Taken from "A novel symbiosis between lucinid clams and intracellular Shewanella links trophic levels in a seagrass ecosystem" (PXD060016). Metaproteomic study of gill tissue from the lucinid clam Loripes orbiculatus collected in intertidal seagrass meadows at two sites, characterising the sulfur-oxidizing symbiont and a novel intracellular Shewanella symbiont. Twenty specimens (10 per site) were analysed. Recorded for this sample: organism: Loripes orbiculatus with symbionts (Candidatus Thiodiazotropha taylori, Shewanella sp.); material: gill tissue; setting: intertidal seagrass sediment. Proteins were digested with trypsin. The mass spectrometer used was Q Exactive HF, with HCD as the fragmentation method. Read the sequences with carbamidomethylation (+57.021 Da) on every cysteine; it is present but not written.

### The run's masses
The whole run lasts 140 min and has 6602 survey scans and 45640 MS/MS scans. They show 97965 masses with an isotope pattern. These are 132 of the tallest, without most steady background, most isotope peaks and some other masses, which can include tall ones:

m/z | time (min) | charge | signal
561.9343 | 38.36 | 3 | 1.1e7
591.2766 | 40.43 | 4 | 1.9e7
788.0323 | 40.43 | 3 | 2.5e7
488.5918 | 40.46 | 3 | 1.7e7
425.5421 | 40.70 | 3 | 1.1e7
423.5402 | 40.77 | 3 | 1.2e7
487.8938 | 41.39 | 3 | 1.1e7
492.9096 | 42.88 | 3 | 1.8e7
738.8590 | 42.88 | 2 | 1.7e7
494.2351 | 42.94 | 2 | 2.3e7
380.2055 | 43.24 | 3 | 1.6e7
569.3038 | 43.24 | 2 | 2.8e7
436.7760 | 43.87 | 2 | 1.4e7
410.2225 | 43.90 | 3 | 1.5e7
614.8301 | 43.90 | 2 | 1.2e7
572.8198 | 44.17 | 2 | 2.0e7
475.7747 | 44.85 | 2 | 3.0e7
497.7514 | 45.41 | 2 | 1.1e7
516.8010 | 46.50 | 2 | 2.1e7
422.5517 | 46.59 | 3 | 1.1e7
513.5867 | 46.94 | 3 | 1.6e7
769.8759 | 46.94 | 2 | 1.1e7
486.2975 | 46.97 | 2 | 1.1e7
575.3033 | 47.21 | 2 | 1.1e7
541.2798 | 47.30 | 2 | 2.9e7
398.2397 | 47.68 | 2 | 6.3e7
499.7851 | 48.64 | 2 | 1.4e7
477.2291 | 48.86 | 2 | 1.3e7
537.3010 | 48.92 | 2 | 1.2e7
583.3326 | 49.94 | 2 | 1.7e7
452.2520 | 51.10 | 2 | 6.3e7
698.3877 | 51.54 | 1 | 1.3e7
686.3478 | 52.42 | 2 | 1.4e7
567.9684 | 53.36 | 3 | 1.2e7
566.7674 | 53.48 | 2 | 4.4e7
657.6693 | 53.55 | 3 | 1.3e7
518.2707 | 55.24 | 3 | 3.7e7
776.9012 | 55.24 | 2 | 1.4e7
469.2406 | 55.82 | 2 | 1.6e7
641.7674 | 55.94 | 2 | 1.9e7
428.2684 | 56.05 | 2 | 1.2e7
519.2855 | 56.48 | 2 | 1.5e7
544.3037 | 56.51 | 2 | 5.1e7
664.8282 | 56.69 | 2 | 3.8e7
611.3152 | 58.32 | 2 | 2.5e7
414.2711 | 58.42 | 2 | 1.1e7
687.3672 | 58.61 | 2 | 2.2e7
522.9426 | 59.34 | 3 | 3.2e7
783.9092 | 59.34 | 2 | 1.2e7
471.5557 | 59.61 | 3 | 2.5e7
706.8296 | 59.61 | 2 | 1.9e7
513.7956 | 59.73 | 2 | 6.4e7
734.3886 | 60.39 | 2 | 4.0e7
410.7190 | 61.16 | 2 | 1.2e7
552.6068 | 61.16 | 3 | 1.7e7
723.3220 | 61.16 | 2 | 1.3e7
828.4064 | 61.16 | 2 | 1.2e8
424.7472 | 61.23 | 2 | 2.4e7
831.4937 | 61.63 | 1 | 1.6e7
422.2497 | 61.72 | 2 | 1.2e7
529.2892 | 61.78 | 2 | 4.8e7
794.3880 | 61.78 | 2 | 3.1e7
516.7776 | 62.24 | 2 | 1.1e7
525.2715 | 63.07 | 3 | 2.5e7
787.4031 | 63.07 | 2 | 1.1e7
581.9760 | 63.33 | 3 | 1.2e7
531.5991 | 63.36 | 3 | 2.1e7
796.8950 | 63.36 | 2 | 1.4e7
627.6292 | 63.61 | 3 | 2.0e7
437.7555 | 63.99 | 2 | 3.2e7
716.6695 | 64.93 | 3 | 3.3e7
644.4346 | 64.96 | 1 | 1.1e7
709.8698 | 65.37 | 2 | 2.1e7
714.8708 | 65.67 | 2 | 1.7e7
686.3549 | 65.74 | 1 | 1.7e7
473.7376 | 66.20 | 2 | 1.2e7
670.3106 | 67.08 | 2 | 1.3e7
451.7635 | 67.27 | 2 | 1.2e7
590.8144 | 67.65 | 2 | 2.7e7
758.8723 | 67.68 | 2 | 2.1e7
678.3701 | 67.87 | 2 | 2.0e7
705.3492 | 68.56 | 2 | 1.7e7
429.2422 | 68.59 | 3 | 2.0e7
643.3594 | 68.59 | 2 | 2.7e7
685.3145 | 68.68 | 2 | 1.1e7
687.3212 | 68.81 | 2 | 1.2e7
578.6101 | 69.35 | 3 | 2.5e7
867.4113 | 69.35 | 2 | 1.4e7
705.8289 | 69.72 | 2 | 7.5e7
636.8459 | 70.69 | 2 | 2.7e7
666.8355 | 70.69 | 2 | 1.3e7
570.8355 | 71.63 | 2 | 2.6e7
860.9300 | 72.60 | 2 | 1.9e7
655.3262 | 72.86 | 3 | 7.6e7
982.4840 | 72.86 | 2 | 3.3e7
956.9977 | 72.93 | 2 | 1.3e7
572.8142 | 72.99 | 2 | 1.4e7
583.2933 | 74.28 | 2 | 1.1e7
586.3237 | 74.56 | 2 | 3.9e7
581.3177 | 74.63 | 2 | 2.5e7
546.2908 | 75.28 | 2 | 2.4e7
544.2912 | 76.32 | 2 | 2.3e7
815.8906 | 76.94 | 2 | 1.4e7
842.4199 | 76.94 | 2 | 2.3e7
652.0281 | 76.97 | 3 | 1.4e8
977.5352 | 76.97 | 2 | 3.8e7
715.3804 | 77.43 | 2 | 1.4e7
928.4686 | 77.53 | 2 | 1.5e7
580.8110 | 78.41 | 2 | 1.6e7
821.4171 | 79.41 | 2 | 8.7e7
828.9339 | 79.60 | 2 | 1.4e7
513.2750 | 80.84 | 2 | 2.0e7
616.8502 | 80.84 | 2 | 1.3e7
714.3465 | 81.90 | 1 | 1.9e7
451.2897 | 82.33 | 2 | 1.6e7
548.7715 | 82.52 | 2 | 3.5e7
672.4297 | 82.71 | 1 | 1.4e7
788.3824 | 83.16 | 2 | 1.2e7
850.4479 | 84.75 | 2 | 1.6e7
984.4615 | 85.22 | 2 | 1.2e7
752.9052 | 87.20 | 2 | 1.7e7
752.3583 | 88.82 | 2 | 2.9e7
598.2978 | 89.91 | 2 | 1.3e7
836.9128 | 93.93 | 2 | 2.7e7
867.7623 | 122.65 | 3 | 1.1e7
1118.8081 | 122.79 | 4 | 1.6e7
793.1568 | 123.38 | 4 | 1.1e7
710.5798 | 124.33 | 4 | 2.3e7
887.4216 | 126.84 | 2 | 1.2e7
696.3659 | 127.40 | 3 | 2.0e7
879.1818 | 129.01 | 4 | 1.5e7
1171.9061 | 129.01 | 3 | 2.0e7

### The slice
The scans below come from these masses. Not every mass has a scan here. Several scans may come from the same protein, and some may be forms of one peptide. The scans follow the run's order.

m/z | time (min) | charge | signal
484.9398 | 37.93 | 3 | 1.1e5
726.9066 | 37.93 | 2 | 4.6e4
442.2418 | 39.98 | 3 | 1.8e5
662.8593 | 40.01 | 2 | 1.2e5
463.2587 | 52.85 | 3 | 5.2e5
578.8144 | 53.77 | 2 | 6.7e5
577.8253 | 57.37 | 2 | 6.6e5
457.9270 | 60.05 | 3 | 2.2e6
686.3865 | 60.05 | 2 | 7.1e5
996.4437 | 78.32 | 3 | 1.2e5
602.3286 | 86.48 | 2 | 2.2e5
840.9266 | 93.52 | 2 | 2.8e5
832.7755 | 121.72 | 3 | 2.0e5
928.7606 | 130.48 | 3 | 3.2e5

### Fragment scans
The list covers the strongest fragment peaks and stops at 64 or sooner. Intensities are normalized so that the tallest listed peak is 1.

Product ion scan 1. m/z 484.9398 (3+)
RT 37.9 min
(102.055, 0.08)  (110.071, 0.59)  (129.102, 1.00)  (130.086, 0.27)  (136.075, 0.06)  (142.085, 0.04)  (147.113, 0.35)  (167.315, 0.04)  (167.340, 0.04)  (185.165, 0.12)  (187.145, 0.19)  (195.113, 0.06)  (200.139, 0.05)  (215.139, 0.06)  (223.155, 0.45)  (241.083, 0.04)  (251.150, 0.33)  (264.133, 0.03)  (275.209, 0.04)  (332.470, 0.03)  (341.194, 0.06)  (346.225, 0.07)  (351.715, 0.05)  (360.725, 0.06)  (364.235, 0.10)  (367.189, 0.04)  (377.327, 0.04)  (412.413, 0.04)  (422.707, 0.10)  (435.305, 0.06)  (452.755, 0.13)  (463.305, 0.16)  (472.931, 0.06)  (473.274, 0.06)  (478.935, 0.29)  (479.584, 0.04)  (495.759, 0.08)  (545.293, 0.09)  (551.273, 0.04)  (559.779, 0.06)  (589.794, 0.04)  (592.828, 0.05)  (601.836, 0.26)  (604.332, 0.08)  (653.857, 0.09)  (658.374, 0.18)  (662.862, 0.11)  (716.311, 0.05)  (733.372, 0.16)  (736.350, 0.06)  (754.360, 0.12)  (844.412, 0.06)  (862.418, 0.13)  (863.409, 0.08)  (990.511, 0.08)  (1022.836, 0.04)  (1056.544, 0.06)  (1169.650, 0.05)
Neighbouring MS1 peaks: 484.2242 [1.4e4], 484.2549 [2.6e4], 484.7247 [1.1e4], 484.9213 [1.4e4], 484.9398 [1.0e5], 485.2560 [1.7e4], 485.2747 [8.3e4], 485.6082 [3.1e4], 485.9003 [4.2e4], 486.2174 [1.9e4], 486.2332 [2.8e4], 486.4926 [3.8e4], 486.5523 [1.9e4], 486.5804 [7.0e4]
Marked peaks:
| m/z | ion |
|---|---|
| 147.113 | y_1 |
| 275.209 | y_2 |
| 604.332 | y_5 |
| 733.372 | y_6 |
| 367.189 | y_6^2+ |
| 862.418 | y_7 |
| 990.511 | y_8 |
| 495.759 | y_8^2+ |
| 545.293 | y_9^2+ |
| 601.836 | y_10^2+ |
| 658.374 | y_11^2+ |
| 251.150 | b_2 |
| 364.235 | b_3 |
| 463.305 | b_4 |
| 360.725 | b_6^2+ |
| 653.857 | b_11^2+ |
| 129.102 | y_1-18 |
| 130.086 | y_1-17 |
| 844.412 | y_7-18 |
| 422.707 | y_7-18^2+ |
| 592.828 | y_10-18^2+ |
| 346.225 | b_3-18 |
| 351.715 | b_6-18^2+ |
| 223.155 | a_2 |
| 435.305 | a_4 |
| 478.935 | precursor-18^3+ |
| 200.139 | int(AK) |
| 102.055 | imm(E) |
| 110.071 | imm(H) |
Assignment: HILVKEEEEAKK 99%
Protein: peptidylprolyl isomerase (JAZ07_18160, A0A9E4N674, Candidatus Thiodiazotropha)

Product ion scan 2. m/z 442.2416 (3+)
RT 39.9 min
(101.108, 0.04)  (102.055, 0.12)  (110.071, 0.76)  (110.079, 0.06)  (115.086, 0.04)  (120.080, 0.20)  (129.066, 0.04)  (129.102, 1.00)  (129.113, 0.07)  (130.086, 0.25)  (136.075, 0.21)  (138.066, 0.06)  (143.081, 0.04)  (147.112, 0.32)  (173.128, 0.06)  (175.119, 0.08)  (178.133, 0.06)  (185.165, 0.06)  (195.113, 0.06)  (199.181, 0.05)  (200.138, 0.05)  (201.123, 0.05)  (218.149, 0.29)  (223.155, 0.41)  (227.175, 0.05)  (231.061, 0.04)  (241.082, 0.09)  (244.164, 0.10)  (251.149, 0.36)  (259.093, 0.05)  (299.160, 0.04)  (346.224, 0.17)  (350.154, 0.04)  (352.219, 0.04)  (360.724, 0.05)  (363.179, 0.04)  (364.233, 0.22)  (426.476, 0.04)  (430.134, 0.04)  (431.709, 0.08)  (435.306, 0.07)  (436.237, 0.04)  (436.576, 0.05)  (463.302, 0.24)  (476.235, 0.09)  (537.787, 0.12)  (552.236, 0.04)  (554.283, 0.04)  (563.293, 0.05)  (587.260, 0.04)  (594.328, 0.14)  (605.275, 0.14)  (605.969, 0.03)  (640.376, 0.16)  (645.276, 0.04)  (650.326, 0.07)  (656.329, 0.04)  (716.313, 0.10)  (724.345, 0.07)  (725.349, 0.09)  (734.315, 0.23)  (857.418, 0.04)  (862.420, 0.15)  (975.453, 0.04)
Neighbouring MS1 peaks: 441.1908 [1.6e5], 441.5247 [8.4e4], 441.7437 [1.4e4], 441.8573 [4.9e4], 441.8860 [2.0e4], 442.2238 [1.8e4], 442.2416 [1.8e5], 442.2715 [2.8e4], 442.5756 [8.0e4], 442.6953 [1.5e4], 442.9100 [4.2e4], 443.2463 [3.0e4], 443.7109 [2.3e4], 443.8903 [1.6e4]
Relative to scan 1, the neutral mass is about 128.09 Da lighter. The peaks in common include that scan's b_2, b_3, b_4, b_6^2+ and y_1. Moved by the same mass, divided by the ion's charge: scan 1's y_5 to 476.235 (y_4 here), y_6 to 605.275 (y_5 here), y_7 to 734.315 (y_6 here), y_8 to 862.420 (y_7 here), y_8^2+ to 431.709 (y_7^2+ here).
Marked peaks:
| m/z | ion |
|---|---|
| 147.112 | y_1 |
| 218.149 | y_2 |
| 476.235 | y_4 |
| 605.275 | y_5 |
| 734.315 | y_6 |
| 862.420 | y_7 |
| 431.709 | y_7^2+ |
| 537.787 | y_9^2+ |
| 594.328 | y_10^2+ |
| 251.149 | b_2 |
| 364.233 | b_3 |
| 463.302 | b_4 |
| 360.724 | b_6^2+ |
| 554.283 | b_9^2+ |
| 129.102 | y_1-18 |
| 130.086 | y_1-17 |
| 200.138 | y_2-18 |
| 201.123 | y_2-17 |
| 587.260 | y_5-18 |
| 716.313 | y_6-18 |
| 346.224 | b_3-18 |
| 223.155 | a_2 |
| 435.306 | a_4 |
| 436.237 | precursor-18^3+ |
| 199.181 | int(IL-28) |
| 227.175 | int(IL) |
| 241.082 | int(EE-18) |
| 259.093 | int(EE) |
| 101.108 | imm(K) |
| 102.055 | imm(E) |
| 110.071 | imm(H) |
Assignment: HILVKEEEEAK 99%
Protein: peptidylprolyl isomerase (JAZ07_18160, A0A9E4N674, Candidatus Thiodiazotropha)

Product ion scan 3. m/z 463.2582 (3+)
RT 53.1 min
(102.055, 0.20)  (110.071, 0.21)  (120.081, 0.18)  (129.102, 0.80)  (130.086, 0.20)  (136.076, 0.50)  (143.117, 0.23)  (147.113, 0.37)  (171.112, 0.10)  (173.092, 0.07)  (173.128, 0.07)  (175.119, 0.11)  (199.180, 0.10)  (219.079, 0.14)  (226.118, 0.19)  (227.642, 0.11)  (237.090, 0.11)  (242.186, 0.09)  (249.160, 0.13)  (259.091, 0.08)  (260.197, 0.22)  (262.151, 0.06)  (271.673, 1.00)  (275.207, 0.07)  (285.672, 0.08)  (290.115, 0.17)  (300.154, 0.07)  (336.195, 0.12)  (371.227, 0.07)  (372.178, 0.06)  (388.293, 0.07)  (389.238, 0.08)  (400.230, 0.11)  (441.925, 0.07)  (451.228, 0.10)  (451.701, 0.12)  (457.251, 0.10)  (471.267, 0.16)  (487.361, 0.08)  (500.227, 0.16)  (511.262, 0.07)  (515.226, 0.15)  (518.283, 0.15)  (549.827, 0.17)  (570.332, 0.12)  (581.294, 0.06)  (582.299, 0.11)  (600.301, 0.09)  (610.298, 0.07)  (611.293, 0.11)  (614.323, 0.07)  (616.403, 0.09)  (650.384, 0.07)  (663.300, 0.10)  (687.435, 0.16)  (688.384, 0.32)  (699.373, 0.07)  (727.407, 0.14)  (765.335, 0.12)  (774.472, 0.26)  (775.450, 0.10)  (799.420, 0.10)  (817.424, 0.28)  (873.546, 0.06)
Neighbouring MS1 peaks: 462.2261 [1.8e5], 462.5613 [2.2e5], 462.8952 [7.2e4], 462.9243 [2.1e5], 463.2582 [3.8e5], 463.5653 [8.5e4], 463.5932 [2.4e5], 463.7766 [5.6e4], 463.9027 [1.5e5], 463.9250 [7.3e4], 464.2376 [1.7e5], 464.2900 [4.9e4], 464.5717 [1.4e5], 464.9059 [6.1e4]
Marked peaks:
| m/z | ion |
|---|---|
| 147.113 | y_1 |
| 275.207 | y_2 |
| 388.293 | y_3 |
| 487.361 | y_4 |
| 616.403 | y_5 |
| 687.435 | y_6 |
| 774.472 | y_7 |
| 873.546 | y_8 |
| 549.827 | y_10^2+ |
| 219.079 | b_2 |
| 290.115 | b_3 |
| 515.226 | b_5 |
| 129.102 | y_1-18 |
| 130.086 | y_1-17 |
| 226.118 | b_3-64 |
| 451.228 | b_5-64 |
| 441.925 | precursor-64^3+ |
| 457.251 | precursor-18^3+ |
| 300.154 | int(AEV) |
| 102.055 | imm(E) |
Assignment: M(ox)AAPQVSAEVLKK 99%

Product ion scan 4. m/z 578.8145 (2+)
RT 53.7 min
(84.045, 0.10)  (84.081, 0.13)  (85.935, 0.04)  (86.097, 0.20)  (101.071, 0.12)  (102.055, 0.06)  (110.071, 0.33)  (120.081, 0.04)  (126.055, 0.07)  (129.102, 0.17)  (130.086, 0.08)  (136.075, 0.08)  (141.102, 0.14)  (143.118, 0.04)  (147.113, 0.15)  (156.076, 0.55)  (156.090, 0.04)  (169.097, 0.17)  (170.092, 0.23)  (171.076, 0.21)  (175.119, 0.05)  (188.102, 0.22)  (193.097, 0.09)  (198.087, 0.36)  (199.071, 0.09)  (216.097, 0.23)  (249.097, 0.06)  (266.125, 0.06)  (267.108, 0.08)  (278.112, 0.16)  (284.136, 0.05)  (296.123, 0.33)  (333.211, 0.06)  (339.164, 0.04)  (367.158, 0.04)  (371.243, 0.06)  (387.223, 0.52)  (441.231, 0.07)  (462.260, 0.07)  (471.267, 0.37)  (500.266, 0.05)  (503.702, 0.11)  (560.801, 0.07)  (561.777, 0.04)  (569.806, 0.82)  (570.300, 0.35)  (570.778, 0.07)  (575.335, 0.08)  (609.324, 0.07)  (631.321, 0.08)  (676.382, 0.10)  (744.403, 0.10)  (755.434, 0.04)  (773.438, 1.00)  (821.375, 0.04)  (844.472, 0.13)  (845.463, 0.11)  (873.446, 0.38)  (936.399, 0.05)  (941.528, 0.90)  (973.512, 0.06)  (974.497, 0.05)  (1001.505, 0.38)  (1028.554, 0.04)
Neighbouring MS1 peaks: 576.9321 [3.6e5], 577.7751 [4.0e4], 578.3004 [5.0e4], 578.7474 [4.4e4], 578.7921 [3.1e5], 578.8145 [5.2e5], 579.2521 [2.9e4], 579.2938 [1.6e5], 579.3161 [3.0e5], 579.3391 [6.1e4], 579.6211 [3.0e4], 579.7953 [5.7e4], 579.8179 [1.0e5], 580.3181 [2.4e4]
Marked peaks:
| m/z | ion |
|---|---|
| 147.113 | y_1 |
| 333.211 | y_3 |
| 462.260 | y_4 |
| 575.335 | y_5 |
| 676.382 | y_6 |
| 773.438 | y_7 |
| 387.223 | y_7^2+ |
| 844.472 | y_8 |
| 941.528 | y_9 |
| 471.267 | y_9^2+ |
| 1028.554 | y_10 |
| 216.097 | b_2 |
| 129.102 | y_1-18 |
| 130.086 | y_1-17 |
| 755.434 | y_7-18 |
| 198.087 | b_2-18 |
| 199.071 | b_2-17 |
| 296.123 | b_3-17 |
| 367.158 | b_4-17 |
| 101.071 | a_1 |
| 188.102 | a_2 |
| 569.806 | precursor-18^2+ |
| 570.300 | precursor-17^2+ |
| 141.102 | int(PA-28) |
| 169.097 | int(PA) |
| 441.231 | int(PTLE) |
| 609.324 | int(PAPTLE) |
| 84.045 | imm(E-18) |
| 84.081 | imm(K-17) |
| 86.097 | imm(L/I) |
| 102.055 | imm(E) |
Assignment: QSPAPTLESVK 99%
Protein: peptidylprolyl isomerase (JAZ07_18160, A0A9E4N674, Candidatus Thiodiazotropha)

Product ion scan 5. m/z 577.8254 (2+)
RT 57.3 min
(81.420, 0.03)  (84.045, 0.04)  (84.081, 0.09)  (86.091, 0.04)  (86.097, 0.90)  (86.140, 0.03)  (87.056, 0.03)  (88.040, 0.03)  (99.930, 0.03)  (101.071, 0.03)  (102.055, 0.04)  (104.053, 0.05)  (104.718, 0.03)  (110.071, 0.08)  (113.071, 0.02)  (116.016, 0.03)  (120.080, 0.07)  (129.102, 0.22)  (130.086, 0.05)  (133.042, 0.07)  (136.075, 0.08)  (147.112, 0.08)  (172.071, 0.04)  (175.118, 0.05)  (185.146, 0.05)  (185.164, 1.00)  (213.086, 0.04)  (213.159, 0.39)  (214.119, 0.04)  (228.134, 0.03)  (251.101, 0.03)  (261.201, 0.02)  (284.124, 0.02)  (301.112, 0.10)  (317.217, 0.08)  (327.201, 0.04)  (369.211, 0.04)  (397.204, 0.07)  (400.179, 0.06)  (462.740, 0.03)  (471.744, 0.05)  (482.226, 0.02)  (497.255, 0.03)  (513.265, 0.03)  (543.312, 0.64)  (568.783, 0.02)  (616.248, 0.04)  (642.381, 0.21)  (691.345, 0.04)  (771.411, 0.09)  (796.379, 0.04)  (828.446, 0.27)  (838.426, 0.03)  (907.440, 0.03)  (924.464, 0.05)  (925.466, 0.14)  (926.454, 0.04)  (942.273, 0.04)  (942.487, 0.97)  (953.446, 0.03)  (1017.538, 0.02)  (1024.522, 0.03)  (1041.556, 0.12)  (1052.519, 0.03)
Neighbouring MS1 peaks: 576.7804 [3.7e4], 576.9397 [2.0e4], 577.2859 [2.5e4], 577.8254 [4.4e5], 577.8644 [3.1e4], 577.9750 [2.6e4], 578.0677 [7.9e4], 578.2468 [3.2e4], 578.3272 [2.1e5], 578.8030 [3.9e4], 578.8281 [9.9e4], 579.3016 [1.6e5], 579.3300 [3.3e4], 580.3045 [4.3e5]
Marked peaks:
| m/z | ion |
|---|---|
| 147.112 | y_1 |
| 317.217 | y_3 |
| 543.312 | y_5 |
| 642.381 | y_6 |
| 828.446 | y_8 |
| 942.487 | y_9 |
| 471.744 | y_9^2+ |
| 1041.556 | y_10 |
| 213.159 | b_2 |
| 327.201 | b_3 |
| 513.265 | b_5 |
| 838.426 | b_8 |
| 129.102 | y_1-18 |
| 130.086 | y_1-17 |
| 924.464 | y_9-18 |
| 925.466 | y_9-17 |
| 462.740 | y_9-18^2+ |
| 1024.522 | y_10-17 |
| 185.164 | a_2 |
| 172.071 | int(NG) |
| 214.119 | int(VN) |
| 284.124 | int(PEG) |
| 301.112 | int(NGE) |
| 397.204 | int(PEGI) |
| 400.179 | int(VNGE) |
| 84.045 | imm(E-18) |
| 84.081 | imm(K-17) |
| 86.097 | imm(L/I) |
| 87.056 | imm(N) |
| 102.055 | imm(E) |
Assignment: IVNGEVPEGIK 70% or IVNGEVPEGLK 30%
Protein: Chaperone protein ClpB (clpB, A0AAD1KBG6, Shewanella algae)

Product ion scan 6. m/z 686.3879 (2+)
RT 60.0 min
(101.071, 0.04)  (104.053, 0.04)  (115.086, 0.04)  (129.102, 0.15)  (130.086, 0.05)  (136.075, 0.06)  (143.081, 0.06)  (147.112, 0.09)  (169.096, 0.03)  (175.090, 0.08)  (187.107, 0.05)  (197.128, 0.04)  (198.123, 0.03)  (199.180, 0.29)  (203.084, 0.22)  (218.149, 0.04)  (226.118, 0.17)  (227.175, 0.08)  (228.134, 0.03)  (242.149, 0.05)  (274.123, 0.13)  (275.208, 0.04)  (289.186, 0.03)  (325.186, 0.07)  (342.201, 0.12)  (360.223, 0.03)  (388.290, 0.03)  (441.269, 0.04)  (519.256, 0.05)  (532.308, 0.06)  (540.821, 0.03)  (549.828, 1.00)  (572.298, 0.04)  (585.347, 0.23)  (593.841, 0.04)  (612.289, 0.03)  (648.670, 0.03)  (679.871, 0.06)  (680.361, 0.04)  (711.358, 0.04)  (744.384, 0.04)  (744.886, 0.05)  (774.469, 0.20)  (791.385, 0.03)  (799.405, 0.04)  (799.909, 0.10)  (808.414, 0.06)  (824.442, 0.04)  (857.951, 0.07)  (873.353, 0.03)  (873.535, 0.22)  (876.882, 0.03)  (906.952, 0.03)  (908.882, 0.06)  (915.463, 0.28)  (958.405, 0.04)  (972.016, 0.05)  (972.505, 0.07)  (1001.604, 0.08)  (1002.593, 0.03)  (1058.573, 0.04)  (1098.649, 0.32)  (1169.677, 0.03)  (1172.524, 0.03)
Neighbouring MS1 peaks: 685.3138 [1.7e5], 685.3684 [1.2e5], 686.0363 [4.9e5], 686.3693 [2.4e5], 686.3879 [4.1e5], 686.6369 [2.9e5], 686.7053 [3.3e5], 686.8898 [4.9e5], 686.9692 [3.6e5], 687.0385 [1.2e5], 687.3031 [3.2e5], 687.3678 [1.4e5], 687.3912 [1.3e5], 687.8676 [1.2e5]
Relative to scan 3, the neutral mass is about 15.99 Da lighter. Recurring here: that scan's y_1, y_2, y_3, y_7, y_8 and y_10^2+. Shifted by that mass: scan 3's b_2 to 203.084, b_3 to 274.123.
Marked peaks:
| m/z | ion |
|---|---|
| 147.112 | y_1 |
| 275.208 | y_2 |
| 388.290 | y_3 |
| 774.469 | y_7 |
| 873.535 | y_8 |
| 1001.604 | y_9 |
| 1098.649 | y_10 |
| 549.828 | y_10^2+ |
| 1169.677 | y_11 |
| 585.347 | y_11^2+ |
| 203.084 | b_2 |
| 274.123 | b_3 |
| 129.102 | y_1-18 |
| 130.086 | y_1-17 |
| 540.821 | y_10-18^2+ |
| 175.090 | a_2 |
| 115.086 | int(AA-28) |
| 143.081 | int(AA) |
| 169.096 | int(AP) |
| 187.107 | int(VS) |
| 198.123 | int(PQ-28) |
| 226.118 | int(PQ) |
| 228.134 | int(QV) |
| 325.186 | int(PQV) |
| 342.201 | int(EVL) |
| 101.071 | imm(Q) |
| 104.053 | imm(M) |
Assignment: MAAPQVSAEVLKK 99%

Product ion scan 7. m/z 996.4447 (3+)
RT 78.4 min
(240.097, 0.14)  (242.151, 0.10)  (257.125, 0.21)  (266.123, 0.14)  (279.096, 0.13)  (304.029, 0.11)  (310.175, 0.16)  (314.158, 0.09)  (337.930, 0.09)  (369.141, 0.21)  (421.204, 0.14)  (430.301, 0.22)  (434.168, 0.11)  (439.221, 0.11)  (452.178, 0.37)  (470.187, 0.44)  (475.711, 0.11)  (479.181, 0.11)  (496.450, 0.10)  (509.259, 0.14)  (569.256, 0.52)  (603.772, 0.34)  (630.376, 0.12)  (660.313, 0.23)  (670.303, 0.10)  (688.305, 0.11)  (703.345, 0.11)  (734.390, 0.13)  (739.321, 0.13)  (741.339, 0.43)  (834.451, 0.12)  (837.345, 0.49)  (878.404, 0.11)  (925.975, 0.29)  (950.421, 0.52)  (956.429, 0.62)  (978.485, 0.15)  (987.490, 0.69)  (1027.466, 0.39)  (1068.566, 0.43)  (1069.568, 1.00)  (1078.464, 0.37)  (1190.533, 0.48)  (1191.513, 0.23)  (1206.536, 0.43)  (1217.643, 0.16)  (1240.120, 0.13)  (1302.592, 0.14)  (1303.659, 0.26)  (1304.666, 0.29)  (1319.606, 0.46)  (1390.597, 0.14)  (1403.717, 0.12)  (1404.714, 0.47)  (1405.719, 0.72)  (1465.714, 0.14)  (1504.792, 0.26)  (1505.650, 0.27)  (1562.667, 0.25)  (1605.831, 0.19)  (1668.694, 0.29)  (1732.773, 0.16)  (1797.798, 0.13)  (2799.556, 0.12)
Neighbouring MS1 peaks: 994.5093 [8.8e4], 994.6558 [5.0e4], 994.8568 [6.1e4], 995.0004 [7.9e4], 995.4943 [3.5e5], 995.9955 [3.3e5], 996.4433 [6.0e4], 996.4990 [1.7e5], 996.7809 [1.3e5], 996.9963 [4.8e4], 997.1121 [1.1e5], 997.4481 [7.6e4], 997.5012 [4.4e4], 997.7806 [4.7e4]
Marked peaks:
| m/z | ion |
|---|---|
| 310.175 | y_2 |
| 439.221 | y_3 |
| 741.339 | y_6 |
| 956.429 | y_8 |
| 1027.466 | y_9 |
| 1190.533 | y_10 |
| 1390.597 | y_12 |
| 1505.650 | y_13 |
| 1668.694 | y_14 |
| 266.123 | b_2 |
| 837.345 | b_7 |
| 950.421 | b_8 |
| 475.711 | b_8^2+ |
| 1078.464 | b_9 |
| 1206.536 | b_10 |
| 603.772 | b_10^2+ |
| 1319.606 | b_11 |
| 660.313 | b_11^2+ |
| 1797.798 | b_15 |
| 421.204 | y_3-18 |
| 1302.592 | b_11-17 |
Assignment: HQPTDEEIQQIYDAEYASQSNTEYK 99%
Protein: peptidylprolyl isomerase (JAZ07_18160, A0A9E4N674, Candidatus Thiodiazotropha)

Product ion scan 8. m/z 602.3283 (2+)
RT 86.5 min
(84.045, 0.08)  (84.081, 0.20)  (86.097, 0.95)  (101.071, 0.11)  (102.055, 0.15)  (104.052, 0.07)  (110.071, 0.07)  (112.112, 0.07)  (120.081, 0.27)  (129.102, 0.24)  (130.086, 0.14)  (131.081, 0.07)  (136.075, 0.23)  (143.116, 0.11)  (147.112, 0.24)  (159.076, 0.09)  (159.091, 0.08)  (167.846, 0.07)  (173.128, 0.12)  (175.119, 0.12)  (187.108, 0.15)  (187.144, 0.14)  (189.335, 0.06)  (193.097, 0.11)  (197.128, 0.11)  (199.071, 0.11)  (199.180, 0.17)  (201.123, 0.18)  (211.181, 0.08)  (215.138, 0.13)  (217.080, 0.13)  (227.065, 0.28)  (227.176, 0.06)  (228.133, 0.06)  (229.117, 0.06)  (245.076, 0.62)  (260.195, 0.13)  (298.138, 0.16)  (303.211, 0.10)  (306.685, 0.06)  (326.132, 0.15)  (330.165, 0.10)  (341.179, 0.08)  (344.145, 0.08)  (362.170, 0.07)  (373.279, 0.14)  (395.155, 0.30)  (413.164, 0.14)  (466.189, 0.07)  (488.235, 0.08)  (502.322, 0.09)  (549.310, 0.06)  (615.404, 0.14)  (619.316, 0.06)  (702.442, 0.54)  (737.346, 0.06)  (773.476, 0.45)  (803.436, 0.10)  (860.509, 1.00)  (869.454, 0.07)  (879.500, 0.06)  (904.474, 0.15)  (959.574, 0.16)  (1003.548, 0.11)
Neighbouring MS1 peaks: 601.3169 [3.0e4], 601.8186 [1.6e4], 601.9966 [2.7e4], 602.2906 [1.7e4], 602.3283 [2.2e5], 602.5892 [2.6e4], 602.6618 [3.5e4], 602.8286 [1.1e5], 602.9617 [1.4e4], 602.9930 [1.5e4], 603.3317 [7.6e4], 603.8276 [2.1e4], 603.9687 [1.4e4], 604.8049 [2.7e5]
Marked peaks:
| m/z | ion |
|---|---|
| 147.112 | y_1 |
| 260.195 | y_2 |
| 373.279 | y_3 |
| 502.322 | y_4 |
| 615.404 | y_5 |
| 702.442 | y_6 |
| 773.476 | y_7 |
| 860.509 | y_8 |
| 959.574 | y_9 |
| 245.076 | b_2 |
| 344.145 | b_3 |
| 129.102 | y_1-18 |
| 130.086 | y_1-17 |
| 227.065 | b_2-18 |
| 326.132 | b_3-18 |
| 413.164 | b_4-18 |
| 102.055 | a_1 |
| 217.080 | a_2 |
| 131.081 | int(SA-28) |
| 159.076 | int(SA) |
| 173.128 | int(SL-28) |
| 187.108 | int(VS) |
| 199.180 | int(LL-28) |
| 201.123 | int(SL) |
| 227.176 | int(LL) |
| 330.165 | int(SLE) |
| 84.045 | imm(E-18) |
| 84.081 | imm(K-17) |
| 86.097 | imm(L/I) |
Assignment: EDVSASLELLK 99%
Protein: peptidylprolyl isomerase (JAZ07_18160, A0A9E4N674, Candidatus Thiodiazotropha)

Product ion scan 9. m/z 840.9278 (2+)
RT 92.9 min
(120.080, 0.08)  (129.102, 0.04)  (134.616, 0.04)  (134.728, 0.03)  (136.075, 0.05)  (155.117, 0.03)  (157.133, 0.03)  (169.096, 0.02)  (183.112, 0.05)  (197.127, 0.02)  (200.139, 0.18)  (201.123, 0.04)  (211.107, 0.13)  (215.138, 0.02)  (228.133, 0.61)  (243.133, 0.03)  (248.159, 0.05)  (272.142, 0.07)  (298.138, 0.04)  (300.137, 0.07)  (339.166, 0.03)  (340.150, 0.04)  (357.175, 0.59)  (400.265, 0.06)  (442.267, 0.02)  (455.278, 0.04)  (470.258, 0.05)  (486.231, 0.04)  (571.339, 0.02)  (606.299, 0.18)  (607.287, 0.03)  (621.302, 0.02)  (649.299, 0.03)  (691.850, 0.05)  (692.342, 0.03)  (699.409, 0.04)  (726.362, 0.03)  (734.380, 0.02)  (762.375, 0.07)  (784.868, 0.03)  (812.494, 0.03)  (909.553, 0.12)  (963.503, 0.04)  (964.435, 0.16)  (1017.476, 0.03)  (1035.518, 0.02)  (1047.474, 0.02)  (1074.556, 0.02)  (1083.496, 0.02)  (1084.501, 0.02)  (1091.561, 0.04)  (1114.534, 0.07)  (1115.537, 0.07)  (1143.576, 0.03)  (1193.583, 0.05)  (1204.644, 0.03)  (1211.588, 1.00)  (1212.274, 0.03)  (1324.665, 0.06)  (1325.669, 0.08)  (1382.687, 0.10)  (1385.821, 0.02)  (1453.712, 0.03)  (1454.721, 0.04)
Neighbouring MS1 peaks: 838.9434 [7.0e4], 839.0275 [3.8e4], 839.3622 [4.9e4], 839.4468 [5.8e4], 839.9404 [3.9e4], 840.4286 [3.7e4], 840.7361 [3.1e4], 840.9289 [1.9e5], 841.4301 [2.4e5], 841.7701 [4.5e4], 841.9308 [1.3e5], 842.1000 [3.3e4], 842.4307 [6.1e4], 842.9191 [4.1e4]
Marked peaks:
| m/z | ion |
|---|---|
| 248.159 | y_2 |
| 726.362 | y_6 |
| 1017.476 | y_8 |
| 1114.534 | y_9 |
| 1211.588 | y_10 |
| 606.299 | y_10^2+ |
| 1324.665 | y_11 |
| 1453.712 | y_12 |
| 228.133 | b_2 |
| 357.175 | b_3 |
| 470.258 | b_4 |
| 129.102 | y_1-18 |
| 1193.583 | y_10-18 |
| 211.107 | b_2-17 |
| 339.166 | b_3-18 |
| 340.150 | b_3-17 |
| 200.139 | a_2 |
| 442.267 | a_4 |
| 183.112 | int(LS-18) |
| 201.123 | int(LS) |
| 215.138 | int(LE-28) |
| 243.133 | int(LE) |
| 486.231 | int(PPYQ) |
| 762.375 | int(PPYQYL) |
| 136.075 | imm(Y) |
| 1115.537 | y_9 isotope |
| 1325.669 | y_11 isotope |
| 1454.721 | y_12 isotope |
Assignment: NLEIPPYQYLSDTK 99%
Protein: Ubiquinol-cytochrome c reductase iron-sulfur subunit (petA, A0A9E4K917, Candidatus Thiodiazotropha)

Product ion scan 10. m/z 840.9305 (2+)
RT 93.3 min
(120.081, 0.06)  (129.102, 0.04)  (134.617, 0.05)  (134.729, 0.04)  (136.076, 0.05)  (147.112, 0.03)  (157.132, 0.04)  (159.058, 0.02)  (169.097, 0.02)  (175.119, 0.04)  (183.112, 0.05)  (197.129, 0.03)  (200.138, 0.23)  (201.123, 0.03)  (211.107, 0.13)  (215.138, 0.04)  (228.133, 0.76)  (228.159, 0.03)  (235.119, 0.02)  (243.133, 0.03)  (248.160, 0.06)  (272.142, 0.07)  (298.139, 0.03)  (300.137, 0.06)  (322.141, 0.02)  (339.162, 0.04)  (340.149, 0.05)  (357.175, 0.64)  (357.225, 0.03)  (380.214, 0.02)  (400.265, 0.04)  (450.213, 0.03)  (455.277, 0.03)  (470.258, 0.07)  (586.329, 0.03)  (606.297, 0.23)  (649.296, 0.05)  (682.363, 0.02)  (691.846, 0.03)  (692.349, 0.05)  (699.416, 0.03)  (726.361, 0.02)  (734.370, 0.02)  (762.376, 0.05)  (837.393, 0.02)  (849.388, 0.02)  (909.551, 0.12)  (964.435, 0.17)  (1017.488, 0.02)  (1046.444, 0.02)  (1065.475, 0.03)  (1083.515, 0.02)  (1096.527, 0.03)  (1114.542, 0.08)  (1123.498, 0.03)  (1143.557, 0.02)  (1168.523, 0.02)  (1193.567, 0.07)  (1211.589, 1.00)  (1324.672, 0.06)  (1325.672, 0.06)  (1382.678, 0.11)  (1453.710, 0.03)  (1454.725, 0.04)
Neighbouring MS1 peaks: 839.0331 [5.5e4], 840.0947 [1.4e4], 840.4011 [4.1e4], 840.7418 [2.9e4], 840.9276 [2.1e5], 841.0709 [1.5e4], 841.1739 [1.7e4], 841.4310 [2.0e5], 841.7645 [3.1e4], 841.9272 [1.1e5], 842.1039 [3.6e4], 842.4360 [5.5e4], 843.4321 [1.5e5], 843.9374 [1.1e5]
Same precursor as scan 9 and at about the same time. Shared peaks include scan 9's y_2, y_6, y_8, y_9, y_10, y_10^2+, y_11 and y_12.
Marked peaks:
| m/z | ion |
|---|---|
| 147.112 | y_1 |
| 248.160 | y_2 |
| 450.213 | y_4 |
| 726.361 | y_6 |
| 1017.488 | y_8 |
| 1114.542 | y_9 |
| 1211.589 | y_10 |
| 606.297 | y_10^2+ |
| 1324.672 | y_11 |
| 1453.710 | y_12 |
| 228.133 | b_2 |
| 357.175 | b_3 |
| 470.258 | b_4 |
| 129.102 | y_1-18 |
| 837.393 | y_7-17 |
| 1096.527 | y_9-18 |
| 1193.567 | y_10-18 |
| 211.107 | b_2-17 |
| 339.162 | b_3-18 |
| 340.149 | b_3-17 |
| 200.138 | a_2 |
| 183.112 | int(LS-18) |
| 201.123 | int(LS) |
| 215.138 | int(LE-28) |
| 243.133 | int(LE) |
| 649.296 | int(PPYQY) |
| 762.376 | int(PPYQYL) |
| 136.076 | imm(Y) |
| 1325.672 | y_11 isotope |
| 1454.725 | y_12 isotope |
Assignment: NLEIPPYQYLSDTK 99%
Protein: Ubiquinol-cytochrome c reductase iron-sulfur subunit (petA, A0A9E4K917, Candidatus Thiodiazotropha)

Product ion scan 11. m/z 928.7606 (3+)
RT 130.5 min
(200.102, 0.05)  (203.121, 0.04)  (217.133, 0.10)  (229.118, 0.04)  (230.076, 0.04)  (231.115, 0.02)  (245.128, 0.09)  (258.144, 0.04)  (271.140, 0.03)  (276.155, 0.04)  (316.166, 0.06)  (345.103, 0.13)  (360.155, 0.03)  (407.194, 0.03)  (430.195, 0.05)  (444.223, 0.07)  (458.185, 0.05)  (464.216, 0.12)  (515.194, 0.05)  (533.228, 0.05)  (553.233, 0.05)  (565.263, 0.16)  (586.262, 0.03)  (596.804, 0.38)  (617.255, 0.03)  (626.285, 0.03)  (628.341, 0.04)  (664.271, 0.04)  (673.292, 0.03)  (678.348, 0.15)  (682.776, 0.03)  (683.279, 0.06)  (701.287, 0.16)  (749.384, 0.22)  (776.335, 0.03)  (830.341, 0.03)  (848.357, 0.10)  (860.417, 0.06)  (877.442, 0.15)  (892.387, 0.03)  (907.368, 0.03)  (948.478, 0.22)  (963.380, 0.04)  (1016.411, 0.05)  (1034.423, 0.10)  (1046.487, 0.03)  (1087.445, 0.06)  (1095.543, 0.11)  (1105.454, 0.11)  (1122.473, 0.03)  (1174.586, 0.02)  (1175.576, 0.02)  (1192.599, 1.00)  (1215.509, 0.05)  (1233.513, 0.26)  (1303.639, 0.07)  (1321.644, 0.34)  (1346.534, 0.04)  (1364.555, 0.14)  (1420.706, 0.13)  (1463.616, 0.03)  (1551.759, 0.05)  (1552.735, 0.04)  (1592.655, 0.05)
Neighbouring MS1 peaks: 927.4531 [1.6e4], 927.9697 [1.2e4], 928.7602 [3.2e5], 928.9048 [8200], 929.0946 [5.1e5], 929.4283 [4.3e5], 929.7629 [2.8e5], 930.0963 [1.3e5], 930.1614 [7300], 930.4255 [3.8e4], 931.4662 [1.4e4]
Marked peaks:
| m/z | ion |
|---|---|
| 276.155 | y_2 |
| 407.194 | y_3 |
| 464.216 | y_4 |
| 565.263 | y_5 |
| 678.348 | y_6 |
| 749.384 | y_7 |
| 877.442 | y_8 |
| 948.478 | y_9 |
| 1095.543 | y_10 |
| 1192.599 | y_11 |
| 596.804 | y_11^2+ |
| 1321.644 | y_12 |
| 1420.706 | y_13 |
| 1551.759 | y_14 |
| 230.076 | b_3 |
| 345.103 | b_4 |
| 458.185 | b_5 |
| 701.287 | b_7 |
| 848.357 | b_8 |
| 963.380 | b_9 |
| 1034.423 | b_10 |
| 1105.454 | b_11 |
| 1233.513 | b_12 |
| 1364.555 | b_13 |
| 1463.616 | b_14 |
| 1592.655 | b_15 |
| 258.144 | y_2-18 |
| 860.417 | y_8-17 |
| 1174.586 | y_11-18 |
| 1175.576 | y_11-17 |
| 1303.639 | y_12-18 |
| 683.279 | b_7-18 |
| 830.341 | b_8-18 |
| 1016.411 | b_10-18 |
| 1087.445 | b_11-18 |
| 1215.509 | b_12-18 |
| 1346.534 | b_13-18 |
| 430.195 | a_5 |
| 673.292 | a_7 |
| 200.102 | int(AQ) |
| 203.121 | int(MV-28) |
| 217.133 | int(PF-28) |
| 229.118 | int(DL) |
| 231.115 | int(MV) |
| 245.128 | int(PF) |
| 271.140 | int(AAQ) |
| 316.166 | int(PFA) |
| 360.155 | int(MVE) |
| 444.223 | int(PFAQ) |
| 628.341 | int(PFAQAL) |
Assignment: DGGDLGWFDAAQMVEPFAQALTGMEK 99%
Protein: peptidylprolyl isomerase (JAZ07_18160, A0A9E4N674, Candidatus Thiodiazotropha)

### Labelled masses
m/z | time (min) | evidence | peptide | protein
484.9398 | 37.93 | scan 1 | HILVKEEEEAKK | peptidylprolyl isomerase (A0A9E4N674)
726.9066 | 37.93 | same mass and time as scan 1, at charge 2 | HILVKEEEEAKK | peptidylprolyl isomerase (A0A9E4N674)
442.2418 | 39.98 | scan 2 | HILVKEEEEAK | peptidylprolyl isomerase (A0A9E4N674)
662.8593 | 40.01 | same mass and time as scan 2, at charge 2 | HILVKEEEEAK | peptidylprolyl isomerase (A0A9E4N674)
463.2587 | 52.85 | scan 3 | M(ox)AAPQVSAEVLKK | -
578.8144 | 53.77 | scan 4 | QSPAPTLESVK | peptidylprolyl isomerase (A0A9E4N674)
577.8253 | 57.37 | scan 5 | IVNGEVPEGIK (I or L uncertain) | clpB
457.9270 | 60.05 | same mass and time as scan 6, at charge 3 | MAAPQVSAEVLKK | -
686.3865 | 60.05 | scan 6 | MAAPQVSAEVLKK | -
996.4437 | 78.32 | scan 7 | HQPTDEEIQQIYDAEYASQSNTEYK | peptidylprolyl isomerase (A0A9E4N674)
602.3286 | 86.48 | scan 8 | EDVSASLELLK | peptidylprolyl isomerase (A0A9E4N674)
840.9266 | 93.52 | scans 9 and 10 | NLEIPPYQYLSDTK | petA
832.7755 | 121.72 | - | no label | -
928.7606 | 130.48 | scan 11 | DGGDLGWFDAAQMVEPFAQALTGMEK | peptidylprolyl isomerase (A0A9E4N674)

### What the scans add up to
- Scans 1, 2, 4, 7, 8 and 11: 6 peptides of peptidylprolyl isomerase (JAZ07_18160, A0A9E4N674, Candidatus Thiodiazotropha). These scans cover residues 117-127, 143-167, 170-181, 207-232 and 256-266 of its 338 residues.